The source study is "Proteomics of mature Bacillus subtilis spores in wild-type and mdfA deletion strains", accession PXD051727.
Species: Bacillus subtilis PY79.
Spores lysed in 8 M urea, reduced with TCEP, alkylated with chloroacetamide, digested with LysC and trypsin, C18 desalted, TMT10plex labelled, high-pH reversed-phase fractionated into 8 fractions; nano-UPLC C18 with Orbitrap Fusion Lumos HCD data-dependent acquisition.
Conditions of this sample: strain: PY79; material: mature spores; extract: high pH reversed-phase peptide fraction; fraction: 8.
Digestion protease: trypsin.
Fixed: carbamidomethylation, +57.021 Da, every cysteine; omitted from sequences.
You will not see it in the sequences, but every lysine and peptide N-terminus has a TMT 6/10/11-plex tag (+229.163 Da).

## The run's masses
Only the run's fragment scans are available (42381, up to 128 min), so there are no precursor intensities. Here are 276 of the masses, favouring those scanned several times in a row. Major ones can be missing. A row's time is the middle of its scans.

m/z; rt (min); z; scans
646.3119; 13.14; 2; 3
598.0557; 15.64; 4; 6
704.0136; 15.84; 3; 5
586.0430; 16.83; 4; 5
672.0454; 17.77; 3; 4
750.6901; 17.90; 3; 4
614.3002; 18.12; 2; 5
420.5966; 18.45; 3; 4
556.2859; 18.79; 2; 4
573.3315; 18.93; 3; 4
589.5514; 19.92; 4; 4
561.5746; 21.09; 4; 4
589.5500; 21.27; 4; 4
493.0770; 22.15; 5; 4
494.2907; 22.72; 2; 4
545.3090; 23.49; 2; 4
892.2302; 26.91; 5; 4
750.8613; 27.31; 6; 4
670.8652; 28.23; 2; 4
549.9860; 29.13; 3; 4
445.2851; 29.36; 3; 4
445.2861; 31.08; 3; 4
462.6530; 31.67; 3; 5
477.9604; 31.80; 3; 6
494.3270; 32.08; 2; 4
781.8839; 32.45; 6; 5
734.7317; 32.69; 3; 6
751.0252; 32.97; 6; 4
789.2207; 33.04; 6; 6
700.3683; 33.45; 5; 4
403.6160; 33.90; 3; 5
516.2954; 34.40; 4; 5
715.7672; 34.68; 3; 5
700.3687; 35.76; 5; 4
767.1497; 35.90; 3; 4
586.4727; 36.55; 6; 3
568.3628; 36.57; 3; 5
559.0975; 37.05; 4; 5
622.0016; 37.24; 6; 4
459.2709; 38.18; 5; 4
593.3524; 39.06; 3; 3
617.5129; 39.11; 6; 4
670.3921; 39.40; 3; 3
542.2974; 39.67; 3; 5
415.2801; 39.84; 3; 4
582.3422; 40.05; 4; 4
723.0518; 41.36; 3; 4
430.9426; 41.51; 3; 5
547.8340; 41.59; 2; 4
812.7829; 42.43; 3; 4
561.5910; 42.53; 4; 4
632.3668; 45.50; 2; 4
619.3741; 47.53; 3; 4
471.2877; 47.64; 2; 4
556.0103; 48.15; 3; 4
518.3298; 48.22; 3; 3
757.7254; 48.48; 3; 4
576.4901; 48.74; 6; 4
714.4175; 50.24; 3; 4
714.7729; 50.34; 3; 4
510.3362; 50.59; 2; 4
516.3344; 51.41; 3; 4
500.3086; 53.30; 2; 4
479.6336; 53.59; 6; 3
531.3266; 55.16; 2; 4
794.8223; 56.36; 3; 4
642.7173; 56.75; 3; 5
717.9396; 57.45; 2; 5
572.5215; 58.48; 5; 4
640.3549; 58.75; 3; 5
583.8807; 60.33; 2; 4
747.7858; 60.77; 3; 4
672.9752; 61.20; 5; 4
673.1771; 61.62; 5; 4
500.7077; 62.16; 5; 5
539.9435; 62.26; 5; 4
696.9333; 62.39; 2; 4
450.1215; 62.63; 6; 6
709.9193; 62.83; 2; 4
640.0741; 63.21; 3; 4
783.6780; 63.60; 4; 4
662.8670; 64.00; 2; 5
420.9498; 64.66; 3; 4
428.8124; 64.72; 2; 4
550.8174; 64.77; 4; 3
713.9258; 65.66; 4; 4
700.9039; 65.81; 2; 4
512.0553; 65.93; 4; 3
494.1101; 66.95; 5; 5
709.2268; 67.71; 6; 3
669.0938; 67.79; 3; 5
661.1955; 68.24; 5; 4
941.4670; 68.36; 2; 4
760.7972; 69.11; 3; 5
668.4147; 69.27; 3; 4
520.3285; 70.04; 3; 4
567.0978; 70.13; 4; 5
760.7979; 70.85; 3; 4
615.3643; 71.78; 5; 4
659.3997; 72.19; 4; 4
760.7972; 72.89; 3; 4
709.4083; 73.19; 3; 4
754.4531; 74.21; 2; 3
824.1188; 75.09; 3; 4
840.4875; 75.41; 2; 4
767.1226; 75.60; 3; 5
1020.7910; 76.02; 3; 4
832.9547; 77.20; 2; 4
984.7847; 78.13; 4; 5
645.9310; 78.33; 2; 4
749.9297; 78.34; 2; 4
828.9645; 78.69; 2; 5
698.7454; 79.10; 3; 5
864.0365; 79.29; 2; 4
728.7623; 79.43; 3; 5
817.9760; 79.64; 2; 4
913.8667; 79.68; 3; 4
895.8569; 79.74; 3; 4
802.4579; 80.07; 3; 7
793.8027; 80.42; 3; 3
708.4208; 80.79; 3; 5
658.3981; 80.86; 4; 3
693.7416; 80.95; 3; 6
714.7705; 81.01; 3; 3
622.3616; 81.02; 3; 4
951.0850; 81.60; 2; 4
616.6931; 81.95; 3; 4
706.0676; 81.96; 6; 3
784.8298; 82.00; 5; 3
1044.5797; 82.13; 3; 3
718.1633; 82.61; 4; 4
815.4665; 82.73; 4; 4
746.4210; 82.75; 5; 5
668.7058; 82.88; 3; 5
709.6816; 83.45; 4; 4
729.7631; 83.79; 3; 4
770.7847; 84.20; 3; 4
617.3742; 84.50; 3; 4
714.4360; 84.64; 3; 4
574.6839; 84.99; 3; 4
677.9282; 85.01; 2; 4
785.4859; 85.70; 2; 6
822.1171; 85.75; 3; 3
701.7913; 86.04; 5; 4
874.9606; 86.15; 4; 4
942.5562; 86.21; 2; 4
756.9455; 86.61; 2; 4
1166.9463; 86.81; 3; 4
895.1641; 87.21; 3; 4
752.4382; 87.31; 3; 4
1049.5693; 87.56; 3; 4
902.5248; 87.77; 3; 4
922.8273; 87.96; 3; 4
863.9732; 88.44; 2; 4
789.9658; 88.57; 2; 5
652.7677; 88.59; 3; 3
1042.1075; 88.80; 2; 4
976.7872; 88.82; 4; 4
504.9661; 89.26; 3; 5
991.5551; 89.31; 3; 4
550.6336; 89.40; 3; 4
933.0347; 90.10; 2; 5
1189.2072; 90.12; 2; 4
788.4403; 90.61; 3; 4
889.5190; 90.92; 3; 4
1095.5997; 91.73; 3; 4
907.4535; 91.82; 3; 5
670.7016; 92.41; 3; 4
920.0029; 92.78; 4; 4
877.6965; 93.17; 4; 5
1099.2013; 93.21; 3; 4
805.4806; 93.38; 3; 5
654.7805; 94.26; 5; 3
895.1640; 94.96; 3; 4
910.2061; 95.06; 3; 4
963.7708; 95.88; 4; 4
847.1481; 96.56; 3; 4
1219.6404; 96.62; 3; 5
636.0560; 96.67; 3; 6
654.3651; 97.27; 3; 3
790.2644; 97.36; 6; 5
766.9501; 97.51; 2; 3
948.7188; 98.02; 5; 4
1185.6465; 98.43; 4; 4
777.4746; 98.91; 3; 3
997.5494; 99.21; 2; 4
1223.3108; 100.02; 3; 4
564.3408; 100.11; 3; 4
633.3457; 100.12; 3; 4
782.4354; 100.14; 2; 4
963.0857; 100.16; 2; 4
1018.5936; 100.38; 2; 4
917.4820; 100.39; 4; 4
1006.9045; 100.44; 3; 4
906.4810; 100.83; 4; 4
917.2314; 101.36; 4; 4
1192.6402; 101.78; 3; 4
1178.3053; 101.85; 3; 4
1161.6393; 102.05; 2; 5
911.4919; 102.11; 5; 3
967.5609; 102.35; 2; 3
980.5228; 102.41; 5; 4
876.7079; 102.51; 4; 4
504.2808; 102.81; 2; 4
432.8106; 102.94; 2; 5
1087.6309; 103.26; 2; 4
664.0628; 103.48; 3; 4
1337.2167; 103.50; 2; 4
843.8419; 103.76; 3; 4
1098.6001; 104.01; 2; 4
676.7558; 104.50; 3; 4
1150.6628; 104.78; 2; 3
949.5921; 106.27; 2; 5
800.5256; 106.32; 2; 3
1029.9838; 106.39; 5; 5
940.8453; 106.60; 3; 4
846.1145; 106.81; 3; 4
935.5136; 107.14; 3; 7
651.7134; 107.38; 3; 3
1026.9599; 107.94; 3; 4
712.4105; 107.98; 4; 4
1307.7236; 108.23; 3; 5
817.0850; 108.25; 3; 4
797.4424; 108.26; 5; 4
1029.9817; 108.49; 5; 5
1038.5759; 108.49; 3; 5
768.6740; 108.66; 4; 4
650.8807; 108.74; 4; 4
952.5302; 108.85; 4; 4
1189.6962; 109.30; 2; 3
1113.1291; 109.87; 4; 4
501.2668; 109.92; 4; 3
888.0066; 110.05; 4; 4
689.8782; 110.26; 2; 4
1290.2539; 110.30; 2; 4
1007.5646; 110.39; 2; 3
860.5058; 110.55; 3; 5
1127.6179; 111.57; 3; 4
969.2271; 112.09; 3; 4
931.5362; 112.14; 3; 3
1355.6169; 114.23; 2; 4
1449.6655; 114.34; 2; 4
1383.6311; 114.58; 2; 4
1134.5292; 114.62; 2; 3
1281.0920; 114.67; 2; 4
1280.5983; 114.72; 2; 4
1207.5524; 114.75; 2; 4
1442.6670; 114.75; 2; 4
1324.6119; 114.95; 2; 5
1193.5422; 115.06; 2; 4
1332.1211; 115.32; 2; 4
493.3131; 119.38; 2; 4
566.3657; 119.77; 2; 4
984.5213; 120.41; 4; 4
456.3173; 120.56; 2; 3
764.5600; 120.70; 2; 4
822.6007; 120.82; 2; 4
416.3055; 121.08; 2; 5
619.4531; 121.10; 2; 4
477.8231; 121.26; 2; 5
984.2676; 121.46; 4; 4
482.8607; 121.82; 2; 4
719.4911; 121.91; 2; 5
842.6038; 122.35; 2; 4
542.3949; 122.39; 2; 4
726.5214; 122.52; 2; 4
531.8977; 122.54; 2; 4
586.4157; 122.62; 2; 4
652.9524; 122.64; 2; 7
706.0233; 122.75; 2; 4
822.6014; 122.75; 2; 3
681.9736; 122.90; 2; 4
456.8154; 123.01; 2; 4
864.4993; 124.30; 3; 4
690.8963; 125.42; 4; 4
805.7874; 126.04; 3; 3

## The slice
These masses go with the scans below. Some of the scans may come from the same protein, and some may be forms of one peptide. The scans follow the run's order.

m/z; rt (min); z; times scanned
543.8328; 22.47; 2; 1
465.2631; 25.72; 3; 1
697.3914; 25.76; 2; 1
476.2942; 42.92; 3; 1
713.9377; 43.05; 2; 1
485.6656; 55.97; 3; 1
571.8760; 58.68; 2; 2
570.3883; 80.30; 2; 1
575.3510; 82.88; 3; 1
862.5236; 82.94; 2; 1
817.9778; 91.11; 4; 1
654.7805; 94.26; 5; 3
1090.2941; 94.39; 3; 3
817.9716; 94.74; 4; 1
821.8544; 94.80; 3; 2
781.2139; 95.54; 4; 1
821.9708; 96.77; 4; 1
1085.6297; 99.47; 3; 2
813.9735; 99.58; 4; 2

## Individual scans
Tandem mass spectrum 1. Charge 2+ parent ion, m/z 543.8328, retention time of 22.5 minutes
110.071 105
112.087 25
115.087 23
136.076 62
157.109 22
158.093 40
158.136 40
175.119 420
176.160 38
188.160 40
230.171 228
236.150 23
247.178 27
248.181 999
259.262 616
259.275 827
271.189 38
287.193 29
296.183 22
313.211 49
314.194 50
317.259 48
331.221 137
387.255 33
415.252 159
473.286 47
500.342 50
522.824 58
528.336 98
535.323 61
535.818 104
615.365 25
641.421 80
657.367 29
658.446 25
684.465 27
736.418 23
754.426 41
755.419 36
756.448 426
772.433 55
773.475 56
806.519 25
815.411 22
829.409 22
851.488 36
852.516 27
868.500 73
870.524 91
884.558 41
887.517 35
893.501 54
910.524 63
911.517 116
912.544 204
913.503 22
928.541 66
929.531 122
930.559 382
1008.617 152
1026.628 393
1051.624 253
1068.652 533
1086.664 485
Putative peptide: GQILDRR, probability 98%
Protein: DNA-directed RNA polymerase subunit beta (rpoB, P37870)
Labelled peaks:
- 112.087: Imm-R-NH3
- 157.109: y1-H2O
- 158.093: y1-NH3
- 175.119: y1
- 230.171: whole tag
- 287.193: b1
- 313.211: y2-H2O
- 314.194: y2-NH3
- 331.221: y2
- 387.255: a2
- 415.252: b2
- 500.342: a3
- 528.336: b3
- 535.323: p-NH3++
- 641.421: b4
- 756.448: b5
- 884.558: a6
- 912.544: b6
- 1086.664: p

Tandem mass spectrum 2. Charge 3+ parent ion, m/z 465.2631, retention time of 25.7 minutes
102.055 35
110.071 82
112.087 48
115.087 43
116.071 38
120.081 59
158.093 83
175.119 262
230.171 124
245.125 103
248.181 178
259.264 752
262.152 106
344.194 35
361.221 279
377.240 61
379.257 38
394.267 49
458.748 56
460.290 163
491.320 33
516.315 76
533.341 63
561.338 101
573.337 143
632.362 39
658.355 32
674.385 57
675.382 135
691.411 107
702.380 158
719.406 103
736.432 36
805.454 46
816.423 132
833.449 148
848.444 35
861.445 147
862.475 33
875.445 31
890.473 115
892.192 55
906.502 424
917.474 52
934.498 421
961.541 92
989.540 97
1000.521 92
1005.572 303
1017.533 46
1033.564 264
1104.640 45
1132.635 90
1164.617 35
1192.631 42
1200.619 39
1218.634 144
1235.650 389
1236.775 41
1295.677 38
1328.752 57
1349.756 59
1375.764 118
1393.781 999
Putative peptide: FRGENTVVSR, probability 99%
Protein: DNA-directed RNA polymerase subunit beta (rpoB, P37870)
Labelled peaks:
- 102.055: Imm-E
- 112.087: Imm-R-NH3
- 120.081: Imm-F
- 158.093: y1-NH3
- 175.119: y1
- 230.171: whole tag
- 245.125: y2-NH3
- 262.152: y2
- 344.194: y3-NH3
- 361.221: y3
- 377.240: b1
- 458.748: b6-H2O++
- 460.290: y4
- 516.315: b2-NH3
- 533.341: b2
- 561.338: y5
- 573.337: b3-NH3
- 658.355: y6-NH3
- 675.382: y6
- 691.411: a4
- 702.380: b4-NH3
- 719.406: b4
- 805.454: a5
- 816.423: b5-NH3
- 833.449: b5
- 861.445: y8
- 906.502: a6
- 917.474: b6-NH3
- 934.498: b6
- 1000.521: y9-NH3
- 1005.572: a7
- 1033.564: b7
- 1104.640: a8
- 1132.635: b8
- 1393.781: p

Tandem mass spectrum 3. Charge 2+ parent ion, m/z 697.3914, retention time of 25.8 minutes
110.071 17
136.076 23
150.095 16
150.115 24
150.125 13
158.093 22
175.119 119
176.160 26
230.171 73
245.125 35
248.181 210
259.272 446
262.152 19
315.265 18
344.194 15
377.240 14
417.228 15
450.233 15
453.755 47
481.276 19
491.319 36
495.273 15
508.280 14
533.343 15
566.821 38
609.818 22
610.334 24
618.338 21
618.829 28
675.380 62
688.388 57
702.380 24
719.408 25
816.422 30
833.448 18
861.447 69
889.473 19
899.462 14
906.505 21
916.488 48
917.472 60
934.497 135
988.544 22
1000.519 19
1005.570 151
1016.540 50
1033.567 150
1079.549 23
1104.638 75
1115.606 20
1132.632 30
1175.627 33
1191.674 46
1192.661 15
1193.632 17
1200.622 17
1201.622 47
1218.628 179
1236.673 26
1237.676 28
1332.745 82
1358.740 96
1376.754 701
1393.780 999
Same neutral mass as scan 2, at another charge and at about the same time. The peaks in common include scan 2's b5, b6, b7, b8, y1, y2, y6 and y8.
Putative peptide: FRGENTVVSR, probability 99%
Protein: DNA-directed RNA polymerase subunit beta (rpoB, P37870)
Labelled peaks:
- 158.093: y1-NH3
- 175.119: y1
- 230.171: whole tag
- 245.125: y2-NH3
- 262.152: y2
- 344.194: y3-NH3
- 377.240: b1
- 417.228: b5++
- 508.280: b7-H2O++
- 533.343: b2
- 566.821: b8++
- 610.334: b9++
- 675.380: y6
- 688.388: p-H2O++
- 702.380: b4-NH3
- 719.408: b4
- 816.422: b5-NH3
- 833.448: b5
- 861.447: y8
- 906.505: a6
- 916.488: b6-H2O
- 917.472: b6-NH3
- 934.497: b6
- 1000.519: y9-NH3
- 1005.570: a7
- 1016.540: b7-NH3
- 1033.567: b7
- 1104.638: a8
- 1115.606: b8-NH3
- 1132.632: b8
- 1393.780: p

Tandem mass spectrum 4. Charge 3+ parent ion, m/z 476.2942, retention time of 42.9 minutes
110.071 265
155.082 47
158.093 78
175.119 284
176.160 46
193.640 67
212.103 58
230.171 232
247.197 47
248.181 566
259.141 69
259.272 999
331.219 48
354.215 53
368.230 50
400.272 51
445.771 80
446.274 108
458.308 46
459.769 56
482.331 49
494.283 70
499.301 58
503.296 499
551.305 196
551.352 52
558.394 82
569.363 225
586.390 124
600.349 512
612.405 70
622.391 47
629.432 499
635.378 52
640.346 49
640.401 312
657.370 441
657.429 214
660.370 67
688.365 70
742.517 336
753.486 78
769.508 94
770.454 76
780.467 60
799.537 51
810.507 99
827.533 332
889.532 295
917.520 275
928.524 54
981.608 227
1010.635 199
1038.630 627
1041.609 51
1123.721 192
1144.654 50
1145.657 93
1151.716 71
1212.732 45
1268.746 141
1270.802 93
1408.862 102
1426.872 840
Putative peptide: RLSALGPGGLTR, probability 99%
Protein: DNA-directed RNA polymerase subunit beta (rpoB, P37870)
Labelled peaks:
- 155.082: GP internal
- 158.093: y1-NH3
- 175.119: y1
- 193.640: b1++
- 212.103: GPG internal
- 230.171: whole tag
- 259.141: y2-NH3
- 446.274: y4
- 482.331: b2-NH3
- 503.296: y5
- 558.394: a3
- 569.363: b3-NH3
- 586.390: b3
- 600.349: y6
- 629.432: a4
- 640.346: y7-NH3
- 640.401: b4-NH3
- 657.370: y7
- 657.429: b4
- 753.486: b5-NH3
- 770.454: y8
- 799.537: a6
- 810.507: b6-NH3
- 827.533: b6
- 928.524: y10
- 981.608: b8
- 1010.635: a9
- 1038.630: b9
- 1041.609: y11
- 1123.721: a10
- 1151.716: b10
- 1426.872: p

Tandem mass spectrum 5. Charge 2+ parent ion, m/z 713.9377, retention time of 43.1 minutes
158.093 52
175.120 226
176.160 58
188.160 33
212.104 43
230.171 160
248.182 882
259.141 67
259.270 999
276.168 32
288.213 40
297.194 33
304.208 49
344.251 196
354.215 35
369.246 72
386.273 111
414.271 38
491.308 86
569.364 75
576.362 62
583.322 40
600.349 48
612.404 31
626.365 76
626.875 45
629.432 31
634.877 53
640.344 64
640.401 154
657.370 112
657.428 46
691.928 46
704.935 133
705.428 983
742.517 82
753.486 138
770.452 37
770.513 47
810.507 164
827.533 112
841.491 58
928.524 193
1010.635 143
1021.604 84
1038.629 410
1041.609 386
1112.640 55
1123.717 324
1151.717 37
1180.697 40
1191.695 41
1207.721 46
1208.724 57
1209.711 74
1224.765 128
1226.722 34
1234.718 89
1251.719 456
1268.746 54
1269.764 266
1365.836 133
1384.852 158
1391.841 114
Same neutral mass as scan 4, in a different charge state and at about the same time. The peaks in common include that scan's b9, b10, y1, y6, y7, y8, y10 and y11.
Putative peptide: RLSALGPGGLTR, probability 99%
Protein: DNA-directed RNA polymerase subunit beta (rpoB, P37870)
Labelled peaks:
- 158.093: y1-NH3
- 175.120: y1
- 212.104: GPG internal
- 230.171: whole tag
- 259.141: y2-NH3
- 276.168: y2
- 386.273: b1
- 414.271: b6++
- 491.308: b8++
- 569.364: b3-NH3
- 576.362: b10++
- 583.322: y6-NH3
- 600.349: y6
- 629.432: a4
- 640.344: y7-NH3
- 640.401: b4-NH3
- 657.370: y7
- 657.428: b4
- 704.935: p-H2O++
- 705.428: p-NH3++
- 742.517: a5
- 753.486: b5-NH3
- 770.452: y8
- 770.513: b5
- 810.507: b6-NH3
- 827.533: b6
- 841.491: y9
- 928.524: y10
- 1010.635: a9
- 1021.604: b9-NH3
- 1038.629: b9
- 1041.609: y11
- 1123.717: a10
- 1151.717: b10

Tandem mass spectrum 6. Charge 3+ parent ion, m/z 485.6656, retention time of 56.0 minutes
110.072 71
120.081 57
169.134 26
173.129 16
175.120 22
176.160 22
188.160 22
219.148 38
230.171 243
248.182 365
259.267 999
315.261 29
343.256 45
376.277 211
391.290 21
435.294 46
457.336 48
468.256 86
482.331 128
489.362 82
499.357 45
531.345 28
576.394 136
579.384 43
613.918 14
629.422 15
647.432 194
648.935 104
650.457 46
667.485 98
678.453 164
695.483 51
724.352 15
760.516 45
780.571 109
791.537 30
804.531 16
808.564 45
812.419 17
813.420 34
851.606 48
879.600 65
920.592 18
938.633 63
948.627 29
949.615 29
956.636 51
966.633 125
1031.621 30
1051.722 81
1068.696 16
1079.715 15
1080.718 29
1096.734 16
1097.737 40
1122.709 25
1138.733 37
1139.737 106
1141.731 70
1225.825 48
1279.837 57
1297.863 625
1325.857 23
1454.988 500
Putative peptide: IRPVIASIK, probability 99%
Protein: DNA-directed RNA polymerase subunit beta (rpoB, P37870)
Labelled peaks:
- 230.171: whole tag
- 315.261: a1
- 343.256: b1
- 376.277: y1
- 482.331: b2-NH3
- 489.362: y2
- 499.357: b2
- 576.394: y3
- 579.384: b3-NH3
- 629.422: y4-H2O
- 647.432: y4
- 667.485: a4
- 678.453: b4-NH3
- 695.483: b4
- 760.516: y5
- 780.571: a5
- 791.537: b5-NH3
- 808.564: b5
- 851.606: a6
- 879.600: b6
- 938.633: y7-H2O
- 948.627: b7-H2O
- 949.615: b7-NH3
- 956.636: y7
- 966.633: b7
- 1051.722: a8
- 1079.715: b8
- 1454.988: p

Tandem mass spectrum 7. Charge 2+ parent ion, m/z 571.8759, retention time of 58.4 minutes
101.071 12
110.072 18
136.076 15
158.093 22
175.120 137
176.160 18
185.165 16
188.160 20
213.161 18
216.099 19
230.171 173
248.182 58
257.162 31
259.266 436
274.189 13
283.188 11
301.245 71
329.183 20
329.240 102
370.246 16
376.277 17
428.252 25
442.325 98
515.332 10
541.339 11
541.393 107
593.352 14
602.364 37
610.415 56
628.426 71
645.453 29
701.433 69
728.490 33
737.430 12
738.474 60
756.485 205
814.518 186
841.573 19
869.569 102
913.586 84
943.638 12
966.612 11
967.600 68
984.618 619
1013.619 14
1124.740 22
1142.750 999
Putative peptide: VIVSQLVR, probability 99%
Protein: DNA-directed RNA polymerase subunit beta (rpoB, P37870)
Labelled peaks:
- 101.071: Imm-Q
- 158.093: y1-NH3
- 175.120: y1
- 230.171: whole tag
- 257.162: y2-NH3
- 274.189: y2
- 301.245: a1
- 329.183: SQL internal
- 329.240: b1
- 370.246: y3-NH3
- 428.252: IVSQ internal
- 442.325: b2
- 515.332: y4
- 541.393: b3
- 602.364: y5
- 610.415: b4-H2O
- 628.426: b4
- 701.433: y6
- 728.490: a5
- 738.474: b5-H2O
- 756.485: b5
- 814.518: y7
- 841.573: a6
- 869.569: b6
- 1142.750: p

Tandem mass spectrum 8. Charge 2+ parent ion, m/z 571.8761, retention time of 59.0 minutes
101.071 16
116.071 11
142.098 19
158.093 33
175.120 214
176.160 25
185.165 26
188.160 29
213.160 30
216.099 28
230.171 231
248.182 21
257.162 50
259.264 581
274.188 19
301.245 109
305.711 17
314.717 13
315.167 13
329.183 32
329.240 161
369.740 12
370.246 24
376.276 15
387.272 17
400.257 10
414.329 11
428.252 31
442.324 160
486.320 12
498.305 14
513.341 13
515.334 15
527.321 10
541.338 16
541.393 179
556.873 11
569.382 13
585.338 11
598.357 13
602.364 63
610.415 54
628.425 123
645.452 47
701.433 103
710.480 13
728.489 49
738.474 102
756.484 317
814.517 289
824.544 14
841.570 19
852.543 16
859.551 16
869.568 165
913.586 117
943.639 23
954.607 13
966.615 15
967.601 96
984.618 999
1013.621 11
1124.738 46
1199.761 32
The same precursor as scan 7. The peaks in common include that scan's b5, b6, y1, y2, y4, y5, y6 and y7.
Putative peptide: VIVSQLVR, probability 99%
Protein: DNA-directed RNA polymerase subunit beta (rpoB, P37870)
Labelled peaks:
- 101.071: Imm-Q
- 158.093: y1-NH3
- 175.120: y1
- 185.165: IV-CO internal
- 213.160: IV internal
- 216.099: SQ internal
- 230.171: whole tag
- 257.162: y2-NH3
- 274.188: y2
- 301.245: a1
- 315.167: VSQ internal
- 329.183: SQL internal
- 329.240: b1
- 370.246: y3-NH3
- 387.272: y3
- 414.329: a2
- 428.252: IVSQ internal
- 442.324: b2
- 498.305: y4-NH3
- 515.334: y4
- 541.393: b3
- 585.338: y5-NH3
- 602.364: y5
- 610.415: b4-H2O
- 628.425: b4
- 701.433: y6
- 728.489: a5
- 738.474: b5-H2O
- 756.484: b5
- 814.517: y7
- 841.570: a6
- 852.543: b6-NH3
- 869.568: b6

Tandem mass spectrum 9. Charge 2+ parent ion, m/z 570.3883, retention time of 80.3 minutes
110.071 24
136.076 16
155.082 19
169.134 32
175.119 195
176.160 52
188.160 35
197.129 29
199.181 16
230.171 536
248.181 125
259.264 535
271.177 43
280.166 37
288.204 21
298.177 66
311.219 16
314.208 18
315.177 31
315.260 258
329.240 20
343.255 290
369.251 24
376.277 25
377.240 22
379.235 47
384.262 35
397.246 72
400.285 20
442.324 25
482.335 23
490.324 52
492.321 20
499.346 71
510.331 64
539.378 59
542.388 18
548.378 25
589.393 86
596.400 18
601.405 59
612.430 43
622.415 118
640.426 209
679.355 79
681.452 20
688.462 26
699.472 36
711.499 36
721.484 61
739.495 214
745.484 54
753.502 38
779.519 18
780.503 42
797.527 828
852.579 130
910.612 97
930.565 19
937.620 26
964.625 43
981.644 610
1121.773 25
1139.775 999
Putative peptide: LPVTVLLR, probability 99%
Protein: DNA-directed RNA polymerase subunit beta (rpoB, P37870)
Labelled peaks:
- 175.119: y1
- 230.171: whole tag
- 271.177: y2-NH3
- 280.166: PVT-H2O internal
- 288.204: y2
- 298.177: PVT internal
- 314.208: TVL internal
- 315.260: a1
- 343.255: b1
- 384.262: y3-NH3
- 397.246: PVTV internal
- 510.331: PVTVL internal
- 539.378: b3
- 601.405: y5
- 612.430: a4
- 622.415: b4-H2O
- 640.426: b4
- 711.499: a5
- 721.484: b5-H2O
- 739.495: b5
- 779.519: y7-H2O
- 780.503: y7-NH3
- 797.527: y7
- 852.579: b6
- 1139.775: p
Looks chimeric with: FLVVGAGGVGGYIGGR [z=3] - b2 490.324, b3 589.393, y7 679.355, b4 688.462, b5 745.484, b8 930.565

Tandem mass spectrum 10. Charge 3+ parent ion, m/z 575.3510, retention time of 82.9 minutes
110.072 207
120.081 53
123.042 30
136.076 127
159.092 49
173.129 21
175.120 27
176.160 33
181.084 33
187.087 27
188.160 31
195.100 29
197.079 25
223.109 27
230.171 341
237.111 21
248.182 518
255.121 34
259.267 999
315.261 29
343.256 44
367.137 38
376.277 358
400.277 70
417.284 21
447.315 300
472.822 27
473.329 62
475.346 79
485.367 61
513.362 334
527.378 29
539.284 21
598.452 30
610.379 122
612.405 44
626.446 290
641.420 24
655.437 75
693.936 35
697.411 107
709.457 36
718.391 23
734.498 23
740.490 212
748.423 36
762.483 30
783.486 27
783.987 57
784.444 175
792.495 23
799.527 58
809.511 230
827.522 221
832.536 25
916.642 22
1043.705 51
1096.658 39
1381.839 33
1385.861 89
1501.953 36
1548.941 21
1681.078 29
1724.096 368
Putative peptide: IGLINSLSSYAK, probability 99%
Protein: DNA-directed RNA polymerase subunit beta (rpoB, P37870)
Labelled peaks:
- 136.076: Imm-Y
- 230.171: whole tag
- 315.261: a1
- 343.256: b1
- 376.277: y1
- 400.277: b2
- 447.315: y2
- 485.367: a3
- 513.362: b3
- 598.452: a4
- 610.379: y3
- 626.446: b4
- 697.411: y4
- 740.490: b5
- 784.444: y5
- 799.527: a6
- 809.511: b6-H2O
- 827.522: b6
- 1096.658: b9-H2O

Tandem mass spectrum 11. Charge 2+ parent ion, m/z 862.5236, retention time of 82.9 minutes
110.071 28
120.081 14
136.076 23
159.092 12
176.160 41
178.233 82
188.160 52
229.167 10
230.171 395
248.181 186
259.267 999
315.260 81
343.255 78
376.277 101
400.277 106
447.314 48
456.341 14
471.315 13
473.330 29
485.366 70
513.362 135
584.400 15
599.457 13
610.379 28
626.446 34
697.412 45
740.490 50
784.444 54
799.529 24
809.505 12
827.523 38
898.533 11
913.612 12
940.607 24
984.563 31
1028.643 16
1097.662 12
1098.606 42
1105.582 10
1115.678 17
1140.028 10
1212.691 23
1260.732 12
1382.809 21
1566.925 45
Same neutral mass as scan 10, at another charge and at about the same time. Recurring here: that scan's b4, b5, b6, y1, y2, y3, y4 and y5.
Putative peptide: IGLINSLSSYAK, probability 99%
Protein: DNA-directed RNA polymerase subunit beta (rpoB, P37870)
Labelled peaks:
- 136.076: Imm-Y
- 230.171: whole tag
- 315.260: a1
- 343.255: b1
- 376.277: y1
- 400.277: b2
- 447.314: y2
- 485.366: a3
- 513.362: b3
- 610.379: y3
- 626.446: b4
- 697.412: y4
- 740.490: b5
- 784.444: y5
- 799.529: a6
- 809.505: b6-H2O
- 827.523: b6
- 940.607: b7
- 984.563: y7
- 1098.606: y8

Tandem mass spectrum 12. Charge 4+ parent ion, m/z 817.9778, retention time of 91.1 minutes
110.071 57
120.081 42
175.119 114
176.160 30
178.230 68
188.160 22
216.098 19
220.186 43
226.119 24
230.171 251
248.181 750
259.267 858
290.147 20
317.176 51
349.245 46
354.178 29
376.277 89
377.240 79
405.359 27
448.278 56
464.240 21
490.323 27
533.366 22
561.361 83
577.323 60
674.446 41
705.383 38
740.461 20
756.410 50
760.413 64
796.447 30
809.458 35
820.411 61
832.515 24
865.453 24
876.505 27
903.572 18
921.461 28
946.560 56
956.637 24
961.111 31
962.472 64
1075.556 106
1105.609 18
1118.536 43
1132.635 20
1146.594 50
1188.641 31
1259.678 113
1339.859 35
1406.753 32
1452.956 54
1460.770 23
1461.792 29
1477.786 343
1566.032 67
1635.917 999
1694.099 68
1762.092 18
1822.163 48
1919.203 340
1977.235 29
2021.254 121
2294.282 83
Putative peptide: M[Oxidation]SIQDTNTITPQQLINIRPVIASIK, probability 90%
Protein: DNA-directed RNA polymerase subunit beta (rpoB, P37870)
Labelled peaks:
- 230.171: whole tag
- 376.277: y1
- 464.240: b2
- 577.323: b3
- 705.383: b4
- 756.410: b5-CH4SO
- 820.411: b5
- 921.461: b6
- 956.637: y7
- 1118.536: b8-H2O
- 1339.859: y10
- 1452.956: y11
- 1566.032: y12
- 1694.099: y13
- 1822.163: y14
- 1919.203: y15

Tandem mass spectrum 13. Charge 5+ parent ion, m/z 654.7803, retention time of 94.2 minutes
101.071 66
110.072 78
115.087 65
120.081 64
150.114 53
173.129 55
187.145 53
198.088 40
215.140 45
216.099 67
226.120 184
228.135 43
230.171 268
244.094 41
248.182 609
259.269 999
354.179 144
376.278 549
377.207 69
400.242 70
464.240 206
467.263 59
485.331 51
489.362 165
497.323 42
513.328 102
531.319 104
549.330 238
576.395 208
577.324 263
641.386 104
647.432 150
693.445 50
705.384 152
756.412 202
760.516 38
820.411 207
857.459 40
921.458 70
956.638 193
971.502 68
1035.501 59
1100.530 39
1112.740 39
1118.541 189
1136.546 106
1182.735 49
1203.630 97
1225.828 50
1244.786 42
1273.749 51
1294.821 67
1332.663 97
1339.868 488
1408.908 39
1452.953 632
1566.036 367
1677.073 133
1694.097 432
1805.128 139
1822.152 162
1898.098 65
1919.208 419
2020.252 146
Putative peptide: M[Oxidation]SIQDTNTITPQQLINIRPVIASIK at M+1, probability 99%
Protein: DNA-directed RNA polymerase subunit beta (rpoB, P37870)
Labelled peaks:
- 101.071: Imm-Q
- 187.145: TI-CO internal
- 198.088: TN-H2O internal
- 215.140: TI internal
- 216.099: TN internal
- 226.120: PQ internal
- 228.135: IN internal
- 230.171: whole tag
- 244.094: QD internal
- 354.179: PQQ internal
- 376.278: y1
- 377.207: b1
- 400.242: b2-CH4SO
- 464.240: b2
- 467.263: PQQL internal
- 489.362: y2
- 497.323: INIR internal
- 513.328: b3-CH4SO
- 549.330: a3
- 576.395: y3
- 577.324: b3
- 641.386: b4-CH4SO
- 647.432: y4
- 705.384: b4
- 756.412: b5-CH4SO
- 760.516: y5
- 820.411: b5
- 857.459: b6-CH4SO
- 921.458: b6
- 956.638: y7
- 971.502: b7-CH4SO
- 1035.501: b7
- 1112.740: y8
- 1118.541: b8-H2O
- 1136.546: b8
- 1225.828: y9
- 1273.749: y21-H2O++
- 1332.663: b10-H2O
- 1339.868: y10
- 1452.953: y11
- 1566.036: y12
- 1677.073: y13-NH3
- 1694.097: y13
- 1805.128: y14-NH3
- 1822.152: y14
- 1919.208: y15
- 2020.252: y16

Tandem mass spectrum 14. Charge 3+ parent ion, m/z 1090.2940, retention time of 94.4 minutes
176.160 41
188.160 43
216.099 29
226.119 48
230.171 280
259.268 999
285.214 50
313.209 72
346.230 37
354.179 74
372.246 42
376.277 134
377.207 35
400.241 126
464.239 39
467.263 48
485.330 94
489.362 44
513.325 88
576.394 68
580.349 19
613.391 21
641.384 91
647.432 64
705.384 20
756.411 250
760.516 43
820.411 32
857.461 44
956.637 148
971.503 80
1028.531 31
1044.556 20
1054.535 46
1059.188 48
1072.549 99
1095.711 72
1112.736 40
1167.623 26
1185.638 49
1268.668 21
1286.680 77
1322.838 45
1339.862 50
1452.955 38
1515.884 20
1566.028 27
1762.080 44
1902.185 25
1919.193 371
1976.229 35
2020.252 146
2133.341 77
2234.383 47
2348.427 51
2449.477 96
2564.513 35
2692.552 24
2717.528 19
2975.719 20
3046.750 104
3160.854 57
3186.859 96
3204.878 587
The same neutral mass as scan 12, at another charge, but 3 min later. Recurring here: that scan's b4, b5, y1, y7, y10, y11, y12 and y15.
Putative peptide: M[Oxidation]SIQDTNTITPQQLINIRPVIASIK, probability 99%
Protein: DNA-directed RNA polymerase subunit beta (rpoB, P37870)
Labelled peaks:
- 230.171: whole tag
- 354.179: PQQ internal
- 372.246: y5-NH3++
- 376.277: y1
- 377.207: b1
- 400.241: b2-CH4SO
- 464.239: b2
- 467.263: PQQL internal
- 489.362: y2
- 513.325: b3-CH4SO
- 576.394: y3
- 580.349: PQQLI internal
- 641.384: b4-CH4SO
- 647.432: y4
- 705.384: b4
- 756.411: b5-CH4SO
- 760.516: y5
- 820.411: b5
- 857.461: b6-CH4SO
- 956.637: y7
- 971.503: b7-CH4SO
- 1072.549: b8-CH4SO
- 1095.711: y8-NH3
- 1112.736: y8
- 1185.638: b9-CH4SO
- 1286.680: b10-CH4SO
- 1322.838: y10-NH3
- 1339.862: y10
- 1452.955: y11
- 1566.028: y12
- 1902.185: y15-NH3
- 1919.193: y15
- 2020.252: y16
- 2133.341: y17
- 2234.383: y18
- 2348.427: y19
- 2449.477: y20
- 2564.513: y21
- 2692.552: y22

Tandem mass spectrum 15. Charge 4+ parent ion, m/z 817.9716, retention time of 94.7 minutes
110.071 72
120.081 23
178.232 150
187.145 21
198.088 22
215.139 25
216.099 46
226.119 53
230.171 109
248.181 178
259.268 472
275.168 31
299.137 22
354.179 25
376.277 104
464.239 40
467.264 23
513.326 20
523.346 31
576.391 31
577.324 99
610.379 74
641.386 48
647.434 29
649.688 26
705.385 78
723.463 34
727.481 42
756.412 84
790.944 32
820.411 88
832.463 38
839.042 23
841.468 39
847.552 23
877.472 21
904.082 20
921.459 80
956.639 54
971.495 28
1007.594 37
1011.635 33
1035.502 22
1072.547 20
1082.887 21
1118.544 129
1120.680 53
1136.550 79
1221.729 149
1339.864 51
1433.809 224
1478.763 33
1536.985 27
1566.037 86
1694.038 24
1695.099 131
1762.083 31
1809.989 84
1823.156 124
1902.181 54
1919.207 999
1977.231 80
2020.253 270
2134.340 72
The same neutral mass as scan 14, in a different charge state and at about the same time. Shared peaks include that scan's y1, y3, y4, y7, y10, y12, y15 and y16.
Putative peptide: M[Oxidation]SIQDTNTITPQQLINIRPVIASIK, probability 99%
Protein: DNA-directed RNA polymerase subunit beta (rpoB, P37870)
Labelled peaks:
- 187.145: TI-CO internal
- 198.088: TN-H2O internal
- 215.139: TI internal
- 216.099: TN internal
- 226.119: PQ internal
- 230.171: whole tag
- 354.179: PQQ internal
- 376.277: y1
- 464.239: b2
- 467.264: PQQL internal
- 513.326: b3-CH4SO
- 576.391: y3
- 577.324: b3
- 641.386: b4-CH4SO
- 647.434: y4
- 705.385: b4
- 756.412: b5-CH4SO
- 820.411: b5
- 839.042: y13-NH3++
- 847.552: y13++
- 921.459: b6
- 956.639: y7
- 1035.502: b7
- 1072.547: b8-CH4SO
- 1118.544: b8-H2O
- 1136.550: b8
- 1339.864: y10
- 1566.037: y12
- 1902.181: y15-NH3
- 1919.207: y15
- 2020.253: y16

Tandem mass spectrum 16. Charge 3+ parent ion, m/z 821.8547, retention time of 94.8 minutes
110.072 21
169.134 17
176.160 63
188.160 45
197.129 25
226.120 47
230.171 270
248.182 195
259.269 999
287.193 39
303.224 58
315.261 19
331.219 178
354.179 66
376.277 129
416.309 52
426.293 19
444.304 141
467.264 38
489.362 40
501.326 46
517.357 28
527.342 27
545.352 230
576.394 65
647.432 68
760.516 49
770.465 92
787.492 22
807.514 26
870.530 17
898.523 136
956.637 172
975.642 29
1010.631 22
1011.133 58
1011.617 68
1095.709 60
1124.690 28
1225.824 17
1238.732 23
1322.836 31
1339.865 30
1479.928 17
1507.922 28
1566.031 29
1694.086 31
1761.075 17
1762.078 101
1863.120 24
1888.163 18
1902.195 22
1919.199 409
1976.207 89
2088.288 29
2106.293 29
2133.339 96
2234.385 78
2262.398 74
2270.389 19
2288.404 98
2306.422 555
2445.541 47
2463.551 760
Against scan 6, this peptide measures about 1008.57 Da heavier. Recurring here: that scan's y1, y2, y3, y4, y5 and y7. Moved by the same mass: that scan's b2 to 1507.922 (b11 here), b6 to 1888.163 (b15 here), b8 to 2088.288 (b17 here).
Putative peptide: TITPQQLINIRPVIASIK, probability 99%
Protein: DNA-directed RNA polymerase subunit beta (rpoB, P37870)
Labelled peaks:
- 230.171: whole tag
- 303.224: a1
- 331.219: b1
- 354.179: PQQ internal
- 376.277: y1
- 416.309: a2
- 426.293: b2-H2O
- 444.304: b2
- 467.264: PQQL internal
- 489.362: y2
- 517.357: a3
- 527.342: b3-H2O
- 545.352: b3
- 576.394: y3
- 647.432: y4
- 760.516: y5
- 770.465: b5
- 870.530: a6
- 898.523: b6
- 956.637: y7
- 1010.631: y16++
- 1011.617: b7
- 1095.709: y8-NH3
- 1124.690: b8
- 1225.824: y9
- 1238.732: b9
- 1322.836: y10-NH3
- 1339.865: y10
- 1479.928: a11
- 1507.922: b11
- 1566.031: y12
- 1694.086: y13
- 1888.163: b15
- 1902.195: y15-NH3
- 1919.199: y15
- 2088.288: b17
- 2133.339: y17
- 2463.551: p

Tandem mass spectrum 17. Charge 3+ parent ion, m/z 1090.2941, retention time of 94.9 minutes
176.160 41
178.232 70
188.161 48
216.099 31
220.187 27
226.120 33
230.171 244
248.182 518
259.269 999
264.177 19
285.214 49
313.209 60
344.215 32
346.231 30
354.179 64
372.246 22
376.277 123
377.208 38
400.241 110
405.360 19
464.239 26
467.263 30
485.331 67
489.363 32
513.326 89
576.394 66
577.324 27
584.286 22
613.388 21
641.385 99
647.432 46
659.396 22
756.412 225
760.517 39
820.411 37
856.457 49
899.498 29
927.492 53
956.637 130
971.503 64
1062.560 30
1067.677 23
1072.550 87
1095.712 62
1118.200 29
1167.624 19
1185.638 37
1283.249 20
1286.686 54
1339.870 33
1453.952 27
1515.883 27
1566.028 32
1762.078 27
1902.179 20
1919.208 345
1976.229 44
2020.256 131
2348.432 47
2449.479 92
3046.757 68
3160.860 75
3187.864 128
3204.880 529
Same precursor as scan 14. Shared peaks include scan 14's y5, y7, y10, y12, y15, y16, y19 and y20.
Putative peptide: M[Oxidation]SIQDTNTITPQQLINIRPVIASIK, probability 99%
Protein: DNA-directed RNA polymerase subunit beta (rpoB, P37870)
Labelled peaks:
- 230.171: whole tag
- 354.179: PQQ internal
- 372.246: y5-NH3++
- 376.277: y1
- 377.208: b1
- 400.241: b2-CH4SO
- 464.239: b2
- 467.263: PQQL internal
- 489.363: y2
- 513.326: b3-CH4SO
- 576.394: y3
- 577.324: b3
- 641.385: b4-CH4SO
- 647.432: y4
- 756.412: b5-CH4SO
- 760.517: y5
- 820.411: b5
- 956.637: y7
- 971.503: b7-CH4SO
- 1072.550: b8-CH4SO
- 1095.712: y8-NH3
- 1185.638: b9-CH4SO
- 1286.686: b10-CH4SO
- 1339.870: y10
- 1566.028: y12
- 1902.179: y15-NH3
- 1919.208: y15
- 2020.256: y16
- 2348.432: y19
- 2449.479: y20

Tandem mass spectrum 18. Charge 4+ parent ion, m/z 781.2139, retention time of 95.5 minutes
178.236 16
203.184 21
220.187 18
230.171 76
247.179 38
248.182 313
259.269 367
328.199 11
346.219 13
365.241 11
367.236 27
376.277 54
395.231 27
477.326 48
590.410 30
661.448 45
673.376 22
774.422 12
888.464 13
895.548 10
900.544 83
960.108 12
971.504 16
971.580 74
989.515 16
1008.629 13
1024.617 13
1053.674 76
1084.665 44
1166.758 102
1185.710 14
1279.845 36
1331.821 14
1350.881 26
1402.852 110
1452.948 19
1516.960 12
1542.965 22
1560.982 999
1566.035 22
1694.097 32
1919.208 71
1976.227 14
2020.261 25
Against scan 16, this peptide measures about 658.28 Da heavier. Recurring here: scan 16's y1, y12, y13 and y15. Moved by the same mass: that scan's b1 to 989.515 (b7 here).
Putative peptide: SIQDTNTITPQQLINIRPVIASIK, probability 90%
Protein: DNA-directed RNA polymerase subunit beta (rpoB, P37870)
Labelled peaks:
- 230.171: whole tag
- 376.277: y1
- 673.376: b4
- 774.422: b5
- 888.464: b6
- 960.108: y15++
- 971.504: b7-H2O
- 989.515: b7
- 1452.948: y11
- 1566.035: y12
- 1694.097: y13
- 1919.208: y15
- 2020.261: y16

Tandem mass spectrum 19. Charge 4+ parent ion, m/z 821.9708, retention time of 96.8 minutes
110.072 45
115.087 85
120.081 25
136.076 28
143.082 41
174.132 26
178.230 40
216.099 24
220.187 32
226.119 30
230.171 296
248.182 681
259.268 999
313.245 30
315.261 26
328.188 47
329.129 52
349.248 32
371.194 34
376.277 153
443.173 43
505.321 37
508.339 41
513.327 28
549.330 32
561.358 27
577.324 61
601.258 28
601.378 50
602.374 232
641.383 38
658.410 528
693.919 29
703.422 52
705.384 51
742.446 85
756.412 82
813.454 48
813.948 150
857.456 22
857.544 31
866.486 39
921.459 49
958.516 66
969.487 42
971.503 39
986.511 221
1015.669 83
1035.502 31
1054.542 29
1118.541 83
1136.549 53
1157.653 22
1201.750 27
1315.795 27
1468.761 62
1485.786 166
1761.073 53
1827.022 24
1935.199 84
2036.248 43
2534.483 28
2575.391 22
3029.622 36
Putative peptide: M[Oxidation]SIQDTNTITPQQLINIRP[Oxidation]VIASIK, probability 15%; or M[Oxidation]SIQDTNTITP[Oxidation]QQLINIRPVIASIK, probability 15%
Protein: DNA-directed RNA polymerase subunit beta (rpoB, P37870), if the peptide is right
Labelled peaks, assuming the first:
- 230.171: whole tag
- 376.277: y1
- 513.327: b3-CH4SO
- 549.330: a3
- 577.324: b3
- 641.383: b4-CH4SO
- 705.384: b4
- 756.412: b5-CH4SO
- 857.456: b6-CH4SO
- 921.459: b6
- 971.503: b7-CH4SO
- 1035.502: b7
- 1118.541: b8-H2O
- 1136.549: b8
- 1935.199: y15
- 2036.248: y16

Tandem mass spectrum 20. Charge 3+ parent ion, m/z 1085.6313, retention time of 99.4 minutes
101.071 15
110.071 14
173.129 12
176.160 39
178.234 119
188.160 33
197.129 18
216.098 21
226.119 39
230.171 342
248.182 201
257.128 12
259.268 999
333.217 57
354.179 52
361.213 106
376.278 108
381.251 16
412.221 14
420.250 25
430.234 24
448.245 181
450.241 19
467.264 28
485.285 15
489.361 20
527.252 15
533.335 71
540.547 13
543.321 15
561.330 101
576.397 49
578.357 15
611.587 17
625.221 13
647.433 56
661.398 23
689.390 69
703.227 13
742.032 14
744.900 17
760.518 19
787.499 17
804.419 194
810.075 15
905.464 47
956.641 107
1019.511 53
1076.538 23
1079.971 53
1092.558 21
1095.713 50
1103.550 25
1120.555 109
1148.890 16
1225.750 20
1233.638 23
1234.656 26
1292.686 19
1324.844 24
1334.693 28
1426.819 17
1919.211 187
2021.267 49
Putative peptide: MSIQDTNTITPQQLINIRPVIASIK at M+2, probability 95%
Protein: DNA-directed RNA polymerase subunit beta (rpoB, P37870)
Labelled peaks:
- 101.071: Imm-Q
- 197.129: PV internal
- 216.098: TN internal
- 226.119: PQ internal
- 230.171: whole tag
- 257.128: QQ internal
- 333.217: a1
- 354.179: PQQ internal
- 361.213: b1
- 376.278: y1
- 381.251: PVIA internal
- 420.250: a2
- 430.234: b2-H2O
- 448.245: b2
- 467.264: PQQL internal
- 489.361: y2
- 533.335: a3
- 543.321: b3-H2O
- 561.330: b3
- 576.397: y3
- 647.433: y4
- 661.398: a4
- 689.390: b4
- 760.518: y5
- 804.419: b5
- 905.464: b6
- 956.641: y7
- 1019.511: b7
- 1092.558: a8
- 1095.713: y8-NH3
- 1120.555: b8
- 1233.638: b9
- 1334.693: b10
- 1919.211: y15

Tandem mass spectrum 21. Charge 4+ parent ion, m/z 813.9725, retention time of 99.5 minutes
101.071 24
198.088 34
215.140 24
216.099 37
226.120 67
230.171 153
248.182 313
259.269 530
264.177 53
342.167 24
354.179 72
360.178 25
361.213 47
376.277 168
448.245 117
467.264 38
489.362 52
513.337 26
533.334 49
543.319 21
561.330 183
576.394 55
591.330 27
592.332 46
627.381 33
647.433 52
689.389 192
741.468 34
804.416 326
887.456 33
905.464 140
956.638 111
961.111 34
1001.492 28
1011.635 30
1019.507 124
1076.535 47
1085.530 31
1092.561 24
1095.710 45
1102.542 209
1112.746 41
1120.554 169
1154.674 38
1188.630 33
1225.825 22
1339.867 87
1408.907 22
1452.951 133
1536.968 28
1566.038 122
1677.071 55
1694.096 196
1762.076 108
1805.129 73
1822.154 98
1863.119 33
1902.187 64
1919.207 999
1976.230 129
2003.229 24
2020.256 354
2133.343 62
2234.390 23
Compared with scan 15, the neutral mass is about 16.00 Da lighter. Shared peaks include that scan's y1, y3, y4, y7, y10, y12, y15 and y16. Shifted by that mass: that scan's b2 to 448.245, b3 to 561.330, b4 to 689.389, b5 to 804.416, b6 to 905.464.
Putative peptide: MSIQDTNTITPQQLINIRPVIASIK, probability 99%
Protein: DNA-directed RNA polymerase subunit beta (rpoB, P37870)
Labelled peaks:
- 101.071: Imm-Q
- 198.088: TN-H2O internal
- 215.140: TI internal
- 216.099: TN internal
- 226.120: PQ internal
- 230.171: whole tag
- 354.179: PQQ internal
- 361.213: b1
- 376.277: y1
- 448.245: b2
- 467.264: PQQL internal
- 489.362: y2
- 533.334: a3
- 543.319: b3-H2O
- 561.330: b3
- 576.394: y3
- 647.433: y4
- 689.389: b4
- 804.416: b5
- 887.456: b6-H2O
- 905.464: b6
- 956.638: y7
- 1001.492: b7-H2O
- 1019.507: b7
- 1092.561: a8
- 1095.710: y8-NH3
- 1102.542: b8-H2O
- 1112.746: y8
- 1120.554: b8
- 1225.825: y9
- 1339.867: y10
- 1452.951: y11
- 1566.038: y12
- 1677.071: y13-NH3
- 1694.096: y13
- 1805.129: y14-NH3
- 1822.154: y14
- 1902.187: y15-NH3
- 1919.207: y15
- 2003.229: y16-NH3
- 2020.256: y16
- 2133.343: y17
- 2234.390: y18

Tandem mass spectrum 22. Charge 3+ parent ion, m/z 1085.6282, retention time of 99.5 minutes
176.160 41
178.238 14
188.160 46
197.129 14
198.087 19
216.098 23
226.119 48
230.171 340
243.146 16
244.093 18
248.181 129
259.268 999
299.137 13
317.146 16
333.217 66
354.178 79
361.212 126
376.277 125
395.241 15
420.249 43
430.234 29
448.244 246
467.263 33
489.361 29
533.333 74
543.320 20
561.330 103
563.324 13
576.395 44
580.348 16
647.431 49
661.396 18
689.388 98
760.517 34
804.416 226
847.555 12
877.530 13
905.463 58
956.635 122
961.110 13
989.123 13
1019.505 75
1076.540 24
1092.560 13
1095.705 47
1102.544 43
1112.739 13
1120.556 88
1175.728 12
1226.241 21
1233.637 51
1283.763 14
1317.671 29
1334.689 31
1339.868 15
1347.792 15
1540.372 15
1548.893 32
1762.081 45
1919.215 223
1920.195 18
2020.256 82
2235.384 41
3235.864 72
Putative peptide: MSIQDTNTITPQQLINIRPVIASIK at M+2, probability 95%
Protein: DNA-directed RNA polymerase subunit beta (rpoB, P37870)
Labelled peaks:
- 197.129: PV internal
- 198.087: TN-H2O internal
- 216.098: TN internal
- 226.119: PQ internal
- 230.171: whole tag
- 244.093: QD internal
- 299.137: TNT-H2O internal
- 317.146: TNT internal
- 333.217: a1
- 354.178: PQQ internal
- 361.212: b1
- 376.277: y1
- 420.249: a2
- 430.234: b2-H2O
- 448.244: b2
- 467.263: PQQL internal
- 489.361: y2
- 533.333: a3
- 543.320: b3-H2O
- 561.330: b3
- 576.395: y3
- 580.348: PQQLI internal
- 647.431: y4
- 661.396: a4
- 689.388: b4
- 760.517: y5
- 804.416: b5
- 847.555: y13++
- 905.463: b6
- 956.635: y7
- 1019.505: b7
- 1092.560: a8
- 1095.705: y8-NH3
- 1102.544: b8-H2O
- 1112.739: y8
- 1120.556: b8
- 1233.637: b9
- 1317.671: b10-NH3
- 1334.689: b10
- 1339.868: y10
- 1919.215: y15
- 2020.256: y16

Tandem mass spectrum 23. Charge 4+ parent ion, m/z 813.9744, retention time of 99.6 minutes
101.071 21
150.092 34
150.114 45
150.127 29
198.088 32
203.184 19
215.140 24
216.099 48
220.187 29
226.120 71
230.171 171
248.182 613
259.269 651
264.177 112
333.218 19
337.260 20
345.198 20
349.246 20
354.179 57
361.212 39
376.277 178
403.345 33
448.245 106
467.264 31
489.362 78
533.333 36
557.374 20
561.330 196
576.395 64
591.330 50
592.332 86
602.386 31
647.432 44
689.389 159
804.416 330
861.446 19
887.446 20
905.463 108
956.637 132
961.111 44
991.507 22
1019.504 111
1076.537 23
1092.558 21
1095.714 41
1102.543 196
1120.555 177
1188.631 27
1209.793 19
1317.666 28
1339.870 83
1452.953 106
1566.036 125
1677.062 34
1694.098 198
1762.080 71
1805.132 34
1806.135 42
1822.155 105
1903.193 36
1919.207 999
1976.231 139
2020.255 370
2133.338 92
The same precursor as scan 21 and at about the same time. Shared peaks include scan 21's y10, y11, y12, y13, y14, y15, y16 and y17.
Putative peptide: MSIQDTNTITPQQLINIRPVIASIK, probability 99%
Protein: DNA-directed RNA polymerase subunit beta (rpoB, P37870)
Labelled peaks:
- 101.071: Imm-Q
- 198.088: TN-H2O internal
- 215.140: TI internal
- 216.099: TN internal
- 226.120: PQ internal
- 230.171: whole tag
- 333.218: a1
- 354.179: PQQ internal
- 361.212: b1
- 376.277: y1
- 448.245: b2
- 467.264: PQQL internal
- 489.362: y2
- 533.333: a3
- 561.330: b3
- 576.395: y3
- 647.432: y4
- 689.389: b4
- 804.416: b5
- 887.446: b6-H2O
- 905.463: b6
- 956.637: y7
- 991.507: a7
- 1019.504: b7
- 1092.558: a8
- 1095.714: y8-NH3
- 1102.543: b8-H2O
- 1120.555: b8
- 1317.666: b10-NH3
- 1339.870: y10
- 1452.953: y11
- 1566.036: y12
- 1677.062: y13-NH3
- 1694.098: y13
- 1805.132: y14-NH3
- 1806.135: y14-NH3 iso1
- 1822.155: y14
- 1919.207: y15
- 2020.255: y16
- 2133.338: y17

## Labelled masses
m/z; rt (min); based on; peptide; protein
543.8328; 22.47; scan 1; GQILDRR; rpoB
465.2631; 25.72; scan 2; FRGENTVVSR; rpoB
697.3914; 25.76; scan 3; FRGENTVVSR; rpoB
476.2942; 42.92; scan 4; RLSALGPGGLTR; rpoB
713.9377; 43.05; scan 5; RLSALGPGGLTR; rpoB
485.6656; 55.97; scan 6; IRPVIASIK; rpoB
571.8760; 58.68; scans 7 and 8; VIVSQLVR; rpoB
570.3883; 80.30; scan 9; LPVTVLLR; rpoB
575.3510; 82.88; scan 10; IGLINSLSSYAK; rpoB
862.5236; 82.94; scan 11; IGLINSLSSYAK; rpoB
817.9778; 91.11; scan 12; M[Oxidation]SIQDTNTITPQQLINIRPVIASIK; rpoB
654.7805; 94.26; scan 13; M[Oxidation]SIQDTNTITPQQLINIRPVIASIK at M+1; rpoB
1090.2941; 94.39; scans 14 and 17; M[Oxidation]SIQDTNTITPQQLINIRPVIASIK; rpoB
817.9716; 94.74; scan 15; M[Oxidation]SIQDTNTITPQQLINIRPVIASIK; rpoB
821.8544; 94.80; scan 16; TITPQQLINIRPVIASIK; rpoB
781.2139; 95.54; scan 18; SIQDTNTITPQQLINIRPVIASIK; rpoB
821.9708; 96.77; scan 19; M[Oxidation]SIQDTNTITPQQLINIRP[Oxidation]VIASIK (only a guess); rpoB, if the peptide is right
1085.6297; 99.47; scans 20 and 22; MSIQDTNTITPQQLINIRPVIASIK at M+2; rpoB
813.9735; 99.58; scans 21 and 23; MSIQDTNTITPQQLINIRPVIASIK; rpoB

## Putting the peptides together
- Scans 1, 2, 3, 4, 5, 6, 7, 8, 9, 10, 11, 12, 13, 14, 15, 16, 17, 18, 20, 21, 22 and 23: 10 peptides of DNA-directed RNA polymerase subunit beta (rpoB, P37870). These scans cover residues 133-140, 190-197, 307-313, 435-459, 485-496, 525-536 and 596-605 of its 1193 residues. Scan 19 may belong here too.